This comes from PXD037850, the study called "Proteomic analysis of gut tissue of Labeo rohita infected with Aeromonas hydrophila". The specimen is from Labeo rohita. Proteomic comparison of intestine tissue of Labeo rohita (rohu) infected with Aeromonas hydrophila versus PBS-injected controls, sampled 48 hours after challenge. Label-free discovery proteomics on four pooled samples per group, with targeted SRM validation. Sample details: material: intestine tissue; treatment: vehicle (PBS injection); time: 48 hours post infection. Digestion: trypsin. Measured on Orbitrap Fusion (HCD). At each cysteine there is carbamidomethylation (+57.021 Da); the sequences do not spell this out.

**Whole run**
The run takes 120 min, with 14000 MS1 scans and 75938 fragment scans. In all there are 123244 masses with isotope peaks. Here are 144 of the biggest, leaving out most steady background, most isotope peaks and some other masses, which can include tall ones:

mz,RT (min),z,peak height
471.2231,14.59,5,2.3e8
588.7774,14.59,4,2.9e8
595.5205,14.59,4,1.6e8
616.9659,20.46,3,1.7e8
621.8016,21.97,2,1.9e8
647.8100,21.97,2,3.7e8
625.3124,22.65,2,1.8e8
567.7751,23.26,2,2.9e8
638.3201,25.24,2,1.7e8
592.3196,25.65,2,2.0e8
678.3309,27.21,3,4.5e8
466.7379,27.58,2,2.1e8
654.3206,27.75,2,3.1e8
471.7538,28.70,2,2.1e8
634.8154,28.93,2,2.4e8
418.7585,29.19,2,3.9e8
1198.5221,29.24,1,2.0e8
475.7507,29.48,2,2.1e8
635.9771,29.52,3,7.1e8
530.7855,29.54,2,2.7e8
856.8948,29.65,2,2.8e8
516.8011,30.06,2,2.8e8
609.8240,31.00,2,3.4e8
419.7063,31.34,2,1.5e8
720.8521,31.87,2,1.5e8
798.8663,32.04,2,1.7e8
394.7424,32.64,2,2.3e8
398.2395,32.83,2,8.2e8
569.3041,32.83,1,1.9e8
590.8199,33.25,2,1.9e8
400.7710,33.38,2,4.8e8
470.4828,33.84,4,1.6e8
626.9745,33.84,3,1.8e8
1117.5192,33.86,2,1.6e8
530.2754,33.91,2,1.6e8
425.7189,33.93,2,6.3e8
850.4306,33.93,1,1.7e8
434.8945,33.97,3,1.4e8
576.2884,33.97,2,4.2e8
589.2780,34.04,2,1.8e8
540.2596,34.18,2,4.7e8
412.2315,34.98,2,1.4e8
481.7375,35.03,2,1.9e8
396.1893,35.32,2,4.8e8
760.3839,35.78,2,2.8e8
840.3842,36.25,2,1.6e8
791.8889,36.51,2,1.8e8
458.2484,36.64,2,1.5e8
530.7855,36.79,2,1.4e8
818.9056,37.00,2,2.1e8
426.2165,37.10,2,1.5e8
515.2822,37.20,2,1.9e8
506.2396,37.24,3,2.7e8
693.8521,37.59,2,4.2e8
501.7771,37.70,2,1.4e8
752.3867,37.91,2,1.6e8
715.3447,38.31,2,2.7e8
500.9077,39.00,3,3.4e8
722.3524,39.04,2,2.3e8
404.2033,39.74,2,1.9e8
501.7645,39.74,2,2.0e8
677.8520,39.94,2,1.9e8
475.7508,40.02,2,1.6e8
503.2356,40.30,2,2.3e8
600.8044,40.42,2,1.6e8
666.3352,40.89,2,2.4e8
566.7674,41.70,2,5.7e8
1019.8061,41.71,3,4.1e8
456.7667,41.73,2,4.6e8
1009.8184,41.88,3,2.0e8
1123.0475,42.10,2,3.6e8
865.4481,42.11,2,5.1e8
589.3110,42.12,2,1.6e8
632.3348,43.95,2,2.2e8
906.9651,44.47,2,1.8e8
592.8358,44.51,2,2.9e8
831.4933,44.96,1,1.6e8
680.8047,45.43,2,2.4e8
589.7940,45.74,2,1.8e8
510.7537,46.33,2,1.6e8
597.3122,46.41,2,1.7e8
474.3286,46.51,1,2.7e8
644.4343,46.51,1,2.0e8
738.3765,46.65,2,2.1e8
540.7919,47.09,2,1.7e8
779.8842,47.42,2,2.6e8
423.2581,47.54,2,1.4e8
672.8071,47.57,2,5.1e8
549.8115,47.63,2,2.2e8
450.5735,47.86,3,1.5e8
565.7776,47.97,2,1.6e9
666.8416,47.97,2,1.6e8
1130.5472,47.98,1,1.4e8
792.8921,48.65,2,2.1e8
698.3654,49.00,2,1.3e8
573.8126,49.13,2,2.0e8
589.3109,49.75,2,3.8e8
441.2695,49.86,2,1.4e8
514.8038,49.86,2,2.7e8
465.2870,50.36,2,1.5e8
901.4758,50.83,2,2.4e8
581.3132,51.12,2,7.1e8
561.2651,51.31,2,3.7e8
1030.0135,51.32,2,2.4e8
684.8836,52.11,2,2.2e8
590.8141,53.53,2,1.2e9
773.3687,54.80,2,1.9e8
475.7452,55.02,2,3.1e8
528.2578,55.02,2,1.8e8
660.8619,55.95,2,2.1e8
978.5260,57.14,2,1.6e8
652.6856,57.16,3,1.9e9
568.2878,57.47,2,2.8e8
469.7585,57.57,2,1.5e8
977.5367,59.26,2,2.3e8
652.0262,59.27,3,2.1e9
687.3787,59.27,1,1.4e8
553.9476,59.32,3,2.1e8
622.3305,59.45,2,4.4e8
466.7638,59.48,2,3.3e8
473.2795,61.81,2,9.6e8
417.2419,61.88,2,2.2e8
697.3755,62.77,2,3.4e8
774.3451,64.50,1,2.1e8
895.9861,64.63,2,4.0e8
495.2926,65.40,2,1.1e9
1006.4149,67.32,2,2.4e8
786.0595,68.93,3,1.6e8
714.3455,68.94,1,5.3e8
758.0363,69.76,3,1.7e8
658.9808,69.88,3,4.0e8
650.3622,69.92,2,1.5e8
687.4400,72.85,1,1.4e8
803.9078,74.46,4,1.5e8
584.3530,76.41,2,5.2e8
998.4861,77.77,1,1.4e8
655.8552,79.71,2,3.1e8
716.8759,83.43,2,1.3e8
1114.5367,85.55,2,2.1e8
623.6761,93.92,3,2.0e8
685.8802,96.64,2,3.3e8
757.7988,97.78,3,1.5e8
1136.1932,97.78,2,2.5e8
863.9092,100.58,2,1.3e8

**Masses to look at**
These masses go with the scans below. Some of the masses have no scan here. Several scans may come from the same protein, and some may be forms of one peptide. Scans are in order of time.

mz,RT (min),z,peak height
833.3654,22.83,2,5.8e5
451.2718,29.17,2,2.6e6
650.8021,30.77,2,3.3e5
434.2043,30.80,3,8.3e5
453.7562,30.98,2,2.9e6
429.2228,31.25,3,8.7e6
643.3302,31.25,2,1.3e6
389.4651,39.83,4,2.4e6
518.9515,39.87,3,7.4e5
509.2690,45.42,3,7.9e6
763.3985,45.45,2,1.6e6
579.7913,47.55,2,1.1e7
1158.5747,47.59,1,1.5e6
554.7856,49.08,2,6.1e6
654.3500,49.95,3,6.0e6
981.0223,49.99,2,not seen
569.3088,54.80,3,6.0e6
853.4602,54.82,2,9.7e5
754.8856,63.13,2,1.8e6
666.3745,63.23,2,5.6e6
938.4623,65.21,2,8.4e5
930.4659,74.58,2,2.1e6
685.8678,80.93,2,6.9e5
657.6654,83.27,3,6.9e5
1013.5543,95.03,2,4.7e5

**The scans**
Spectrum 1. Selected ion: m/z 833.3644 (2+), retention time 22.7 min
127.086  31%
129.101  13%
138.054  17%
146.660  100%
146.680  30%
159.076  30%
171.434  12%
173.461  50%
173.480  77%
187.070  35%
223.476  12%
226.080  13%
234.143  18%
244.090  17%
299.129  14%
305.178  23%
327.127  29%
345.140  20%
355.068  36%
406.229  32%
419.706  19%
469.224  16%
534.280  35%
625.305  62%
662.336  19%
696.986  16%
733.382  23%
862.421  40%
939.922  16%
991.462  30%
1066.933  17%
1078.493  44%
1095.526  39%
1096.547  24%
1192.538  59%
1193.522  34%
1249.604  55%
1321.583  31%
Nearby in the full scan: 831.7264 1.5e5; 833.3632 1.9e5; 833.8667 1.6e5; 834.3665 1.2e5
Putative IDs:
1. DAGTENSEEAQQTASK (prob. 99%)
Source protein: Serine threonine-phosphatase 2A 56 kDa regulatory subunit delta isoform (ROHU_024883, A0A498MHL4)
Ions assigned:
234.143 y2
305.178 y3
406.229 y4
534.280 y5
662.336 y6
733.382 y7
862.421 y8
991.462 y9
1078.493 y10
1192.538 y11
1321.583 y12
187.070 b2
244.090 b3
345.140 b4
129.101 y1-H2O
226.080 b3-H2O
327.127 b4-H2O
159.076 a2

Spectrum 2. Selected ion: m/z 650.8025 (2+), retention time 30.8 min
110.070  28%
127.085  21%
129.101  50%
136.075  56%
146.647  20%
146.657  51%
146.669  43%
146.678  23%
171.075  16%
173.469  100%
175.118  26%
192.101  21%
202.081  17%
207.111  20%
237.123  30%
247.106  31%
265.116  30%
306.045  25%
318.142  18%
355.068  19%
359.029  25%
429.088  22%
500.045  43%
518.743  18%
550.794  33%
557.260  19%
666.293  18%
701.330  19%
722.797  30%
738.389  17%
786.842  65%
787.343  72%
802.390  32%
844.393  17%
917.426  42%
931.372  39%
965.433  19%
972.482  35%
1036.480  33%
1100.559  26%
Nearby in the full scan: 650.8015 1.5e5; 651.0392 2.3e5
Putative IDs:
1. YTAYTM[+15.9949]EHLR (prob. 99%)
Source protein: Alpha-actinin-4 isoform X2 (ROHU_006210, A0A498MXB9)
Ions assigned:
175.118 y1
701.330 y5
802.390 y6
965.433 y7
1036.480 y8
518.743 y8 2+
265.116 b2
972.482 y8-CH4SO
247.106 b2-H2O
318.142 b3-H2O
237.123 a2
110.070 immonium H
136.075 immonium Y

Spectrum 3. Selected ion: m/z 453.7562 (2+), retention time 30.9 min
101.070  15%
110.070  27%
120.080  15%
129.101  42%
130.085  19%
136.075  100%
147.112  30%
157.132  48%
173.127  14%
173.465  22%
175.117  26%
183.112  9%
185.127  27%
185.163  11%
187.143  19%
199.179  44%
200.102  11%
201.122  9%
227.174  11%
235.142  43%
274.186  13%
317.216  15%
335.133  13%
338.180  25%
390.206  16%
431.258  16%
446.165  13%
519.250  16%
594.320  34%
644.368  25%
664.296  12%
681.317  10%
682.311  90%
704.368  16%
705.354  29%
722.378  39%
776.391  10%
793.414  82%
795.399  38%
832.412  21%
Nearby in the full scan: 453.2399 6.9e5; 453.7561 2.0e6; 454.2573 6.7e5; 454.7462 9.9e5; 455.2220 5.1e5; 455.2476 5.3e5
Putative IDs:
1. IAQYNGIK (prob. 99%)
Source protein: Alpha-actinin-4 isoform X2 (ROHU_006210, A0A498MXB9)
Ions assigned:
147.112 y1
317.216 y3
431.258 y4
594.320 y5
722.378 y6
793.414 y7
185.127 b2
129.101 y1-H2O
130.085 y1-NH3
705.354 y6-NH3
776.391 y7-NH3
157.132 a2
200.102 AQ internal
335.133 YNG internal
101.070 immonium Q
136.075 immonium Y

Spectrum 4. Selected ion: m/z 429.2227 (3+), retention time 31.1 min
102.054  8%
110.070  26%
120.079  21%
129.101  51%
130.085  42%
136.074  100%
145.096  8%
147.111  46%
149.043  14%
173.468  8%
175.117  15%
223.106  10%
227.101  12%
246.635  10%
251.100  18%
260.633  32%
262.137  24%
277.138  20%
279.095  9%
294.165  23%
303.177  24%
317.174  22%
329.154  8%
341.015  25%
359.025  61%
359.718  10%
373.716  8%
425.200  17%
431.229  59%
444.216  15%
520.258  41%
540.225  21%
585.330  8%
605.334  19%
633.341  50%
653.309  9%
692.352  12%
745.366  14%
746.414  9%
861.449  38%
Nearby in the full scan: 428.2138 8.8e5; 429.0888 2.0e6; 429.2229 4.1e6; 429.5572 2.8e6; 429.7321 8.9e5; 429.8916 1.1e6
Putative IDs:
1. HRPELIDYDK (prob. 99%)
Source protein: Alpha-actinin-4 isoform X2 (ROHU_006210, A0A498MXB9)
Ions assigned:
147.111 y1
262.137 y2
425.200 y3
540.225 y4
653.309 y5
294.165 b2
520.258 b4
260.633 b4 2+
633.341 b5
317.174 b5 2+
373.716 b6 2+
861.449 b7
431.229 b7 2+
129.101 y1-H2O
130.085 y1-NH3
277.138 b2-NH3
227.101 PE internal
251.100 DY-CO internal
279.095 DY internal
102.054 immonium E
110.070 immonium H
136.074 immonium Y

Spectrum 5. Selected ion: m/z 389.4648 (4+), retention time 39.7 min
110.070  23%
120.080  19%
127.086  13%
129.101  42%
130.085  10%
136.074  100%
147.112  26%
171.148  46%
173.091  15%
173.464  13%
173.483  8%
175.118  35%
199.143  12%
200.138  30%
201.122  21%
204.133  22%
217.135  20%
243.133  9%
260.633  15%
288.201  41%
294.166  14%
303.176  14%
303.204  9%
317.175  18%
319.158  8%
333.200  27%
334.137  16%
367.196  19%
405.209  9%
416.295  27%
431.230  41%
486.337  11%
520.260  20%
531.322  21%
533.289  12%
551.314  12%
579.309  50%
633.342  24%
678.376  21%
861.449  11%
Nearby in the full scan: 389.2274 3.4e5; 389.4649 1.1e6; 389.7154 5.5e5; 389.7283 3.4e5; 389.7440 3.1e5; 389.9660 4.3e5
Relative to scan 4, this peptide measures about 269.18 Da heavier. The peaks in common include scan 4's b2, b4, b4 2+, b5, b5 2+, b7 and b7 2+. Shifted by that mass: that scan's y1 to 416.295 (y3 here), y2 to 531.322 (y4 here).
Putative IDs:
1. HRPELIDYDKLR (prob. 99%)
Source protein: Alpha-actinin-4 isoform X2 (ROHU_006210, A0A498MXB9)
Ions assigned:
175.118 y1
288.201 y2
416.295 y3
531.322 y4
405.209 y6 2+
294.166 b2
520.260 b4
260.633 b4 2+
633.342 b5
317.175 b5 2+
861.449 b7
431.230 b7 2+
200.138 y3-NH3 2+
243.133 EL internal
110.070 immonium H
136.074 immonium Y

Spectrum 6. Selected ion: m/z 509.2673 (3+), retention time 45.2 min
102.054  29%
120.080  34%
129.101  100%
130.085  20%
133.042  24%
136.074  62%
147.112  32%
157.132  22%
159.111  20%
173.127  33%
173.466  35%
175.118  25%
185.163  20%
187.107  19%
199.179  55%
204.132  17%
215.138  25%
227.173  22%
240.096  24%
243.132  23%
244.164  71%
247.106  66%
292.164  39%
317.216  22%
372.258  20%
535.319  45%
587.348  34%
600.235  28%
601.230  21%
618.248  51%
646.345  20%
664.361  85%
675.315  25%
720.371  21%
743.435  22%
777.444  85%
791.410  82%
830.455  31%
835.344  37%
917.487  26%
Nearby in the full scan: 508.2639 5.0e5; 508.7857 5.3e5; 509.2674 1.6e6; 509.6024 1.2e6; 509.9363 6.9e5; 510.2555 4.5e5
Putative IDs:
1. QYEQSIIEYKPK (prob. 99%)
Source protein: Alpha-actinin-4 isoform X2 (ROHU_006210, A0A498MXB9)
Ions assigned:
147.112 y1
244.164 y2
372.258 y3
535.319 y4
664.361 y5
777.444 y6
129.101 y1-H2O
130.085 y1-NH3
646.345 y5-H2O
618.248 b5-H2O
102.054 immonium E
136.074 immonium Y

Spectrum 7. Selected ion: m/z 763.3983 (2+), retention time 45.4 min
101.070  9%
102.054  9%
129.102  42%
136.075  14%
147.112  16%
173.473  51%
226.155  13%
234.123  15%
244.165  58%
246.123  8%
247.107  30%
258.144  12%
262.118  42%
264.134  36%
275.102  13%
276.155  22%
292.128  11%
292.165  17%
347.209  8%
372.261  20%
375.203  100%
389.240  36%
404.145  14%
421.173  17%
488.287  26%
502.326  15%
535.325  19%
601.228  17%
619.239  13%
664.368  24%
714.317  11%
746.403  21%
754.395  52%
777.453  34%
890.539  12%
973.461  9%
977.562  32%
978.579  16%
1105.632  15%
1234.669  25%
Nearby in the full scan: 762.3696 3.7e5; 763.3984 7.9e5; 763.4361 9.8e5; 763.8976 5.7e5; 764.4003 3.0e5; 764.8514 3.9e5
Same neutral mass as scan 6, at another charge and at about the same time. Recurring here: that scan's y1, y2, y3, y4, y5 and y6.
Putative IDs:
1. QYEQSIIEYKPK (prob. 99%)
Source protein: Alpha-actinin-4 isoform X2 (ROHU_006210, A0A498MXB9)
Ions assigned:
147.112 y1
244.165 y2
372.261 y3
535.325 y4
664.368 y5
777.453 y6
890.539 y7
977.562 y8
1105.632 y9
1234.669 y10
292.128 b2
421.173 b3
129.102 y1-H2O
226.155 y2-H2O
275.102 b2-NH3
404.145 b3-NH3
619.239 b5-NH3
973.461 b8-H2O
101.070 a1
264.134 a2
754.395 precursor-H2O 2+
292.165 YK internal
102.054 immonium E
136.075 immonium Y

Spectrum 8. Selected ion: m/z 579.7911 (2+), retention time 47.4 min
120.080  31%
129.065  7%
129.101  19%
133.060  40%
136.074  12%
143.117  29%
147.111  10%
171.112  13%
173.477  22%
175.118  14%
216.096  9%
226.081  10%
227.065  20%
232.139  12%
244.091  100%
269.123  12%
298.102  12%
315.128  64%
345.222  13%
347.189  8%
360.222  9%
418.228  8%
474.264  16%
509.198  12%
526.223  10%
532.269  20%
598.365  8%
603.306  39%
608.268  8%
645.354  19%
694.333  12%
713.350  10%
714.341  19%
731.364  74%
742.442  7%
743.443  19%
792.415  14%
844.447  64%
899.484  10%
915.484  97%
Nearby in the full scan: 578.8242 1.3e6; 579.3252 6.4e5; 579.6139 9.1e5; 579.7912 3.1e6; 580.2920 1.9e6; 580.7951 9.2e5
Putative IDs:
1. DQALQEELGR (prob. 99%)
Source protein: Alpha-actinin-4 isoform X2 (ROHU_006210, A0A498MXB9)
Ions assigned:
175.118 y1
232.139 y2
345.222 y3
474.264 y4
603.306 y5
731.364 y6
844.447 y7
915.484 y8
244.091 b2
315.128 b3
713.350 y6-H2O
714.341 y6-NH3
226.081 b2-H2O
227.065 b2-NH3
298.102 b3-NH3
216.096 a2
143.117 LG-CO internal
171.112 LG internal

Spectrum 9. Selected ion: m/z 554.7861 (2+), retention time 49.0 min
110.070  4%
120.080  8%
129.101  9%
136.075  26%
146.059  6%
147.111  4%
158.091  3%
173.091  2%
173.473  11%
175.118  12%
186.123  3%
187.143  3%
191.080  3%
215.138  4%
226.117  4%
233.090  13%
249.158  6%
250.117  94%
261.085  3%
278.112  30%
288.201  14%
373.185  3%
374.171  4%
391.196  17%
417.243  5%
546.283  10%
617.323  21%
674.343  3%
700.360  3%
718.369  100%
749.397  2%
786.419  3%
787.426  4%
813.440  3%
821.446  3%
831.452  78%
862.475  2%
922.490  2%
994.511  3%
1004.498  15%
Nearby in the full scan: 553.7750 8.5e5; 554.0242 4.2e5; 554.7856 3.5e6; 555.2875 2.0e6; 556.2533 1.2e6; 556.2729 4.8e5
Putative IDs:
1. NYITAEELR (prob. 99%)
Source protein: Alpha-actinin-4 isoform X2 (ROHU_006210, A0A498MXB9)
Ions assigned:
175.118 y1
288.201 y2
417.243 y3
546.283 y4
617.323 y5
718.369 y6
831.452 y7
994.511 y8
278.112 b2
391.196 b3
158.091 y1-NH3
700.360 y6-H2O
813.440 y7-H2O
261.085 b2-NH3
373.185 b3-H2O
374.171 b3-NH3
250.117 a2
173.091 TA internal
187.143 IT-CO internal
215.138 IT internal
136.075 immonium Y

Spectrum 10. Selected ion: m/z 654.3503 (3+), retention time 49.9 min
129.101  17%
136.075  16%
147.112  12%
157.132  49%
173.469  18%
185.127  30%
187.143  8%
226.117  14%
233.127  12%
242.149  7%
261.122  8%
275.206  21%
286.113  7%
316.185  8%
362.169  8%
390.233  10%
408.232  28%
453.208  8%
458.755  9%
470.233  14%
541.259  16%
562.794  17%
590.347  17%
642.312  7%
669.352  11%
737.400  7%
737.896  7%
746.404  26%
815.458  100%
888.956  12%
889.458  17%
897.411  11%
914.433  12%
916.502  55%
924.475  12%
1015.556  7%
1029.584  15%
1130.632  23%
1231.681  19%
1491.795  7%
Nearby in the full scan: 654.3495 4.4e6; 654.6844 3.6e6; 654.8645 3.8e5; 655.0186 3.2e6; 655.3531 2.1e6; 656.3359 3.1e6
Putative IDs:
1. LAGNNPYTTITPQSIDKK (prob. 99%)
Source protein: Alpha-actinin-4 isoform X2 (ROHU_006210, A0A498MXB9)
Ions assigned:
147.112 y1
275.206 y2
390.233 y3
590.347 y5
815.458 y7
408.232 y7 2+
916.502 y8
458.755 y8 2+
1029.584 y9
1130.632 y10
1231.681 y11
1491.795 y13
746.404 y13 2+
888.956 y16 2+
924.475 y17 2+
185.127 b2
242.149 b3
470.233 b5
129.101 y1-H2O
737.400 y13-H2O 2+
737.896 y13-NH3 2+
453.208 b5-NH3
914.433 b9-H2O
157.132 a2
226.117 PQ internal
233.127 PY-CO internal
261.122 PY internal
286.113 GNN internal
316.185 TTI internal
362.169 PYT internal
541.259 PQSID internal
669.352 PQSIDK internal
136.075 immonium Y
889.458 y16 2+ iso1

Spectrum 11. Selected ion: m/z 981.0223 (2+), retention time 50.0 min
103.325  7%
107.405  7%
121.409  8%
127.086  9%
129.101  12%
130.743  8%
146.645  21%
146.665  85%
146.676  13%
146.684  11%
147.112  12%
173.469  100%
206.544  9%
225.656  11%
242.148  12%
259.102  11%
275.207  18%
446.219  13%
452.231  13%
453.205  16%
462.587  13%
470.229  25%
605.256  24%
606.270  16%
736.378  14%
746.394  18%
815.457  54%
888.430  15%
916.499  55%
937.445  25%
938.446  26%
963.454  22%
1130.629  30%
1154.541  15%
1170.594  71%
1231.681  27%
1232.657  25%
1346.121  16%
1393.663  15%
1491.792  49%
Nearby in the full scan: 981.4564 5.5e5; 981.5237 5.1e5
Same neutral mass as scan 10, at another charge and at about the same time. Shared peaks include scan 10's y1, y2, y7, y8, y10, y11, y13 and y13 2+.
Putative IDs:
1. LAGNNPYTTITPQSIDKK (prob. 90%)
Source protein: Alpha-actinin-4 isoform X2 (ROHU_006210, A0A498MXB9)
Ions assigned:
147.112 y1
275.207 y2
815.457 y7
916.499 y8
1130.629 y10
1231.681 y11
1491.792 y13
746.394 y13 2+
242.148 b3
470.229 b5
129.101 y1-H2O
452.231 b5-H2O
453.205 b5-NH3

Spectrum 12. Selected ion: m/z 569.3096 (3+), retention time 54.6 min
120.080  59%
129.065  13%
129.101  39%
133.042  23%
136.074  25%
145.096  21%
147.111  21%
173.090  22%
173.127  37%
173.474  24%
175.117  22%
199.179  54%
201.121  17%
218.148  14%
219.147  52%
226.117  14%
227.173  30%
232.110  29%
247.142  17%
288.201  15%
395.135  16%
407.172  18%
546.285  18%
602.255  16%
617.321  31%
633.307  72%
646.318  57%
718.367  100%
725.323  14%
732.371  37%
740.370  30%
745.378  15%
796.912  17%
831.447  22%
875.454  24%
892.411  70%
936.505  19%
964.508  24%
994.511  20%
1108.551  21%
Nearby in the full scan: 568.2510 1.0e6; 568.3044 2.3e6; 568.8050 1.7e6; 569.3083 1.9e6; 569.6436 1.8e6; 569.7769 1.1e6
Compared with scan 9, the neutral mass is about 597.35 Da heavier. The peaks in common include that scan's y1, y2, y4, y5, y6, y7 and y8. Moved by the same mass: scan 9's b2 to 875.454 (b8 here).
Putative IDs:
1. ILAGDKNYITAEELR (prob. 99%)
Source protein: Alpha-actinin-4 isoform X2 (ROHU_006210, A0A498MXB9)
Ions assigned:
175.117 y1
288.201 y2
546.285 y4
617.321 y5
718.367 y6
831.447 y7
994.511 y8
1108.551 y9
740.370 y13 2+
796.912 y14 2+
227.173 b2
875.454 b8
199.179 a2
136.074 immonium Y

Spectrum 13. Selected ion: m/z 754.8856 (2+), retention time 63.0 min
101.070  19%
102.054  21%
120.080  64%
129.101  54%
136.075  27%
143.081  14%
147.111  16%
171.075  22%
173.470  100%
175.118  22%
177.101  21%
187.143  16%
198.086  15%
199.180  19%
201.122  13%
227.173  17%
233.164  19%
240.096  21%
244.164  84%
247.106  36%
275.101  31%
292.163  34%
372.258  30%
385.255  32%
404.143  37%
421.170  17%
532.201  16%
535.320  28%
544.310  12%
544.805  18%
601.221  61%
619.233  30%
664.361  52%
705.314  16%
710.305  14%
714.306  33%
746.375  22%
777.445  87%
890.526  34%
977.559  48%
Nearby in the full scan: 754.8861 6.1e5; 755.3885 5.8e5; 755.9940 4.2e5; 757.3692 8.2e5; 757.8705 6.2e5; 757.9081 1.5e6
Compared with scan 6, the neutral mass is about 17.02 Da lighter. Recurring here: scan 6's y1, y2, y3, y4, y5 and y6.
Putative IDs:
1. [-17.0265]-QYEQSIIEYKPK (prob. 99%)
Source protein: Alpha-actinin-4 isoform X2 (ROHU_006210, A0A498MXB9)
Ions assigned:
147.111 y1
244.164 y2
372.258 y3
535.320 y4
664.361 y5
777.445 y6
890.526 y7
977.559 y8
275.101 b2
404.143 b3
532.201 b4
619.233 b5
129.101 y1-H2O
544.310 y9-H2O 2+
544.805 y9-NH3 2+
601.221 b5-H2O
714.306 b6-H2O
247.106 a2
199.180 II-CO internal
201.122 SI internal
227.173 II internal
292.163 YK internal
421.170 YEQ internal
101.070 immonium Q
102.054 immonium E
136.075 immonium Y

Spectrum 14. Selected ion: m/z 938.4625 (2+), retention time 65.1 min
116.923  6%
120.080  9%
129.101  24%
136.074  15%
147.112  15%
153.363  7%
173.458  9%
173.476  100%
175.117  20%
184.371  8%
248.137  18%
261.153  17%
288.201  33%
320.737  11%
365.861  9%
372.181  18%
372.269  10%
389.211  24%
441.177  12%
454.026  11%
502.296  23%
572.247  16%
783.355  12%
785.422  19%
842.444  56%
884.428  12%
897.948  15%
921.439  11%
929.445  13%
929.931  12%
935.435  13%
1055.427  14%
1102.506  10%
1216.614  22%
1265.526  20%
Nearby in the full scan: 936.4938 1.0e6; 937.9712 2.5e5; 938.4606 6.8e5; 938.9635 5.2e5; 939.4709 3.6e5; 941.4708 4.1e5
Putative IDs:
1. QFANQANM[+15.9949]IGPWIQNK (prob. 90%)
Source protein: Alpha-actinin-4 isoform X2 (ROHU_006210, A0A498MXB9)
Ions assigned:
147.112 y1
261.153 y2
389.211 y3
502.296 y4
785.422 y6
842.444 y7
1216.614 y10
129.101 y1-H2O
372.181 y3-NH3
572.247 b5-NH3
248.137 a2
929.445 precursor-H2O 2+
120.080 immonium F

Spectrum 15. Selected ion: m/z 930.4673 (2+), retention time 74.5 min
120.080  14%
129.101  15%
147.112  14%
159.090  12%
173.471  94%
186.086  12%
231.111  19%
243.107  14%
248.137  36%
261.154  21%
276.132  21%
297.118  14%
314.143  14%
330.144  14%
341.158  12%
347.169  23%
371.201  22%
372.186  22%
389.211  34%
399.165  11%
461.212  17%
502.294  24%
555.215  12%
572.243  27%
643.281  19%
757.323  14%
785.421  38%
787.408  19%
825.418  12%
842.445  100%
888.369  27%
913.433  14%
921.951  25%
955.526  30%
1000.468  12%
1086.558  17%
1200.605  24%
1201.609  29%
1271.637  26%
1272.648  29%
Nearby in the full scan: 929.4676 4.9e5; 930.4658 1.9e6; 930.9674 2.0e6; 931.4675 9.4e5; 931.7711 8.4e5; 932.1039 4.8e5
Compared with scan 14, the neutral mass is about 15.99 Da lighter. The peaks in common include scan 14's y1, y2, y3, y4, y6 and y7. Moved by the same mass: scan 14's y10 to 1200.605.
Putative IDs:
1. QFANQANMIGPWIQNK (prob. 99%)
Source protein: Alpha-actinin-4 isoform X2 (ROHU_006210, A0A498MXB9)
Ions assigned:
147.112 y1
261.154 y2
389.211 y3
502.294 y4
785.421 y6
842.445 y7
955.526 y8
1086.558 y9
1200.605 y10
1271.637 y11
276.132 b2
347.169 b3
461.212 b4
129.101 y1-H2O
371.201 y3-H2O
372.186 y3-NH3
825.418 y7-NH3
330.144 b3-NH3
572.243 b5-NH3
643.281 b6-NH3
757.323 b7-NH3
1000.468 b9-H2O
248.137 a2
921.951 precursor-NH3 2+
186.086 AN internal
243.107 NQ internal
314.143 ANQ internal
341.158 GPW internal
120.080 immonium F
159.090 immonium W
1201.609 y10 iso1
1272.648 y11 iso1

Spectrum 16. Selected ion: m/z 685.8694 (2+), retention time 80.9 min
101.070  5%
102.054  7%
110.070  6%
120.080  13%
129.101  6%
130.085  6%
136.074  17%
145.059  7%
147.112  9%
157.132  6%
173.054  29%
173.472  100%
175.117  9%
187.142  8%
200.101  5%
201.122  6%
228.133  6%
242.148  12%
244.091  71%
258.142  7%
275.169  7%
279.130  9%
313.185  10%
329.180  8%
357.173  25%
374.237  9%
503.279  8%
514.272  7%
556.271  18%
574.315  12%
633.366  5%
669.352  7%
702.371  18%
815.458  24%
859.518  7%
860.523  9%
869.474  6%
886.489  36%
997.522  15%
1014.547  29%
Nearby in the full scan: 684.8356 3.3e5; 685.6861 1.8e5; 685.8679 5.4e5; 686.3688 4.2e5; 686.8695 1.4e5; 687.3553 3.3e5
Putative IDs:
1. [+43.0058]-EAIQAIQAEVQK (prob. 90%)
Source protein: Alpha-actinin-4 isoform X2 (ROHU_006210, A0A498MXB9)
Ions assigned:
147.112 y1
275.169 y2
374.237 y3
503.279 y4
574.315 y5
702.371 y6
815.458 y7
886.489 y8
1014.547 y9
173.054 b1
244.091 b2
357.173 b3
556.271 b5
669.352 b6
129.101 y1-H2O
130.085 y1-NH3
258.142 y2-NH3
869.474 y8-NH3
997.522 y9-NH3
145.059 a1
329.180 a3
200.101 QA internal
228.133 VQ internal
242.148 IQ internal
313.185 AIQ internal
101.070 immonium Q
102.054 immonium E

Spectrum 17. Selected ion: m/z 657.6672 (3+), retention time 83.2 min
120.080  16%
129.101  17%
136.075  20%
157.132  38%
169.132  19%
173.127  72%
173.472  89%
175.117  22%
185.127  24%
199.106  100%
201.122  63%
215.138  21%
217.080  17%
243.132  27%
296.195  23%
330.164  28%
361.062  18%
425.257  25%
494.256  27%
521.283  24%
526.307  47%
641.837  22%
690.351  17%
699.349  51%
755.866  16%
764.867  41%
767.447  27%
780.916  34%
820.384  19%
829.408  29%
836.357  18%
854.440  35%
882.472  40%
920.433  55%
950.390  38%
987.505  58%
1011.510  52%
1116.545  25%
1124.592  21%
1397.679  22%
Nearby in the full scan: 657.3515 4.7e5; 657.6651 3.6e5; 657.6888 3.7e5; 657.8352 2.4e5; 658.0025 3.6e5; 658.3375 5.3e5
Putative IDs:
1. ISIEMN[+0.9840]GTLEDQLTHLR (prob. 99%)
Source protein: Alpha-actinin-4 isoform X2 (ROHU_006210, A0A498MXB9)
Ions assigned:
175.117 y1
425.257 y3
526.307 y4
767.447 y6
882.472 y7
1011.510 y8
1124.592 y9
641.837 y11 2+
1397.679 y12
699.349 y12 2+
764.867 y13 2+
201.122 b2
690.351 y12-H2O 2+
755.866 y13-H2O 2+
820.384 y14-H2O 2+
920.433 y16-H2O 2+
296.195 b3-H2O
173.127 a2
215.138 TL internal
243.132 IE internal
330.164 SIE internal

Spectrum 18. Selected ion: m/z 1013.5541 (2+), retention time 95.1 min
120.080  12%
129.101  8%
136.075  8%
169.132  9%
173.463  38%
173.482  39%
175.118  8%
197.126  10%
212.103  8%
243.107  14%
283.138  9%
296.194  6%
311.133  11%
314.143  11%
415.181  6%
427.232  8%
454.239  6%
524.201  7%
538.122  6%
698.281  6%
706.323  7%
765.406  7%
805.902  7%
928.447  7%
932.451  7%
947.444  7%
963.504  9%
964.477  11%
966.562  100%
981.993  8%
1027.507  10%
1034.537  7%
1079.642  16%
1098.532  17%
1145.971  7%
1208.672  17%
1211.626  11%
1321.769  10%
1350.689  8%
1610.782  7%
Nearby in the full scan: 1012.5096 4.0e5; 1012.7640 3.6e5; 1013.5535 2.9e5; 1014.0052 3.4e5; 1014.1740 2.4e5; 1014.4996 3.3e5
Putative IDs:
1. NQALDYLEIPPALTAAGIR (prob. 90%)
Source protein: Alpha-actinin-4 isoform X2 (ROHU_006210, A0A498MXB9)
Ions assigned:
175.118 y1
966.562 y10
1079.642 y11
1208.672 y12
1321.769 y13
243.107 b2
314.143 b3
427.232 b4
947.444 b8
136.075 immonium Y

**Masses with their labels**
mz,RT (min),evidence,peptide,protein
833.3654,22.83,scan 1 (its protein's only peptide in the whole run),DAGTENSEEAQQTASK,Serine threonine-phosphatase 2A 56 kDa regulatory subunit delta isoform (A0A498MHL4) (rests on one peptide)
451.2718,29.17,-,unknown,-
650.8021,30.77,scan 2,YTAYTM[+15.9949]EHLR,Alpha-actinin-4 isoform X2 (A0A498MXB9)
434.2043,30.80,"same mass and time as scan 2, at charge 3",YTAYTM[+15.9949]EHLR,Alpha-actinin-4 isoform X2 (A0A498MXB9)
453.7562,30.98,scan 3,IAQYNGIK,Alpha-actinin-4 isoform X2 (A0A498MXB9)
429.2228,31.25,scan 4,HRPELIDYDK,Alpha-actinin-4 isoform X2 (A0A498MXB9)
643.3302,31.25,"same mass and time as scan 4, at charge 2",HRPELIDYDK,Alpha-actinin-4 isoform X2 (A0A498MXB9)
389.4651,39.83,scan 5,HRPELIDYDKLR,Alpha-actinin-4 isoform X2 (A0A498MXB9)
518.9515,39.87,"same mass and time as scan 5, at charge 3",HRPELIDYDKLR,Alpha-actinin-4 isoform X2 (A0A498MXB9)
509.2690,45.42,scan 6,QYEQSIIEYKPK,Alpha-actinin-4 isoform X2 (A0A498MXB9)
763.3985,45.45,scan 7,QYEQSIIEYKPK,Alpha-actinin-4 isoform X2 (A0A498MXB9)
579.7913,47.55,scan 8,DQALQEELGR,Alpha-actinin-4 isoform X2 (A0A498MXB9)
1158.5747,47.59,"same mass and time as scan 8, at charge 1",DQALQEELGR,Alpha-actinin-4 isoform X2 (A0A498MXB9)
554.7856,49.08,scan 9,NYITAEELR,Alpha-actinin-4 isoform X2 (A0A498MXB9)
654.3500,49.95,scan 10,LAGNNPYTTITPQSIDKK,Alpha-actinin-4 isoform X2 (A0A498MXB9)
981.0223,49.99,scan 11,LAGNNPYTTITPQSIDKK,Alpha-actinin-4 isoform X2 (A0A498MXB9)
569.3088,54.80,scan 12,ILAGDKNYITAEELR,Alpha-actinin-4 isoform X2 (A0A498MXB9)
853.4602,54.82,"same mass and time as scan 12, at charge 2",ILAGDKNYITAEELR,Alpha-actinin-4 isoform X2 (A0A498MXB9)
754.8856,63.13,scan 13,[-17.0265]-QYEQSIIEYKPK,Alpha-actinin-4 isoform X2 (A0A498MXB9)
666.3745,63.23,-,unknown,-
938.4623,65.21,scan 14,QFANQANM[+15.9949]IGPWIQNK,Alpha-actinin-4 isoform X2 (A0A498MXB9)
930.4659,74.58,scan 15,QFANQANMIGPWIQNK,Alpha-actinin-4 isoform X2 (A0A498MXB9)
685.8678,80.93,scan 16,[+43.0058]-EAIQAIQAEVQK,Alpha-actinin-4 isoform X2 (A0A498MXB9)
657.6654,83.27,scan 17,ISIEMN[+0.9840]GTLEDQLTHLR,Alpha-actinin-4 isoform X2 (A0A498MXB9)
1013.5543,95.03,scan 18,NQALDYLEIPPALTAAGIR,Alpha-actinin-4 isoform X2 (A0A498MXB9)

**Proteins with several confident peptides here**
- Scans 2, 3, 4, 5, 6, 7, 8, 9, 10, 11, 12, 13, 14, 15, 16, 17 and 18: 13 peptides of Alpha-actinin-4 isoform X2 (ROHU_006210, A0A498MXB9). These scans cover residues 255-273, 535-546, 915-952, 964-973, 983-998, 1005-1033, 1054-1063 and 1157-1171 of its 1214 residues.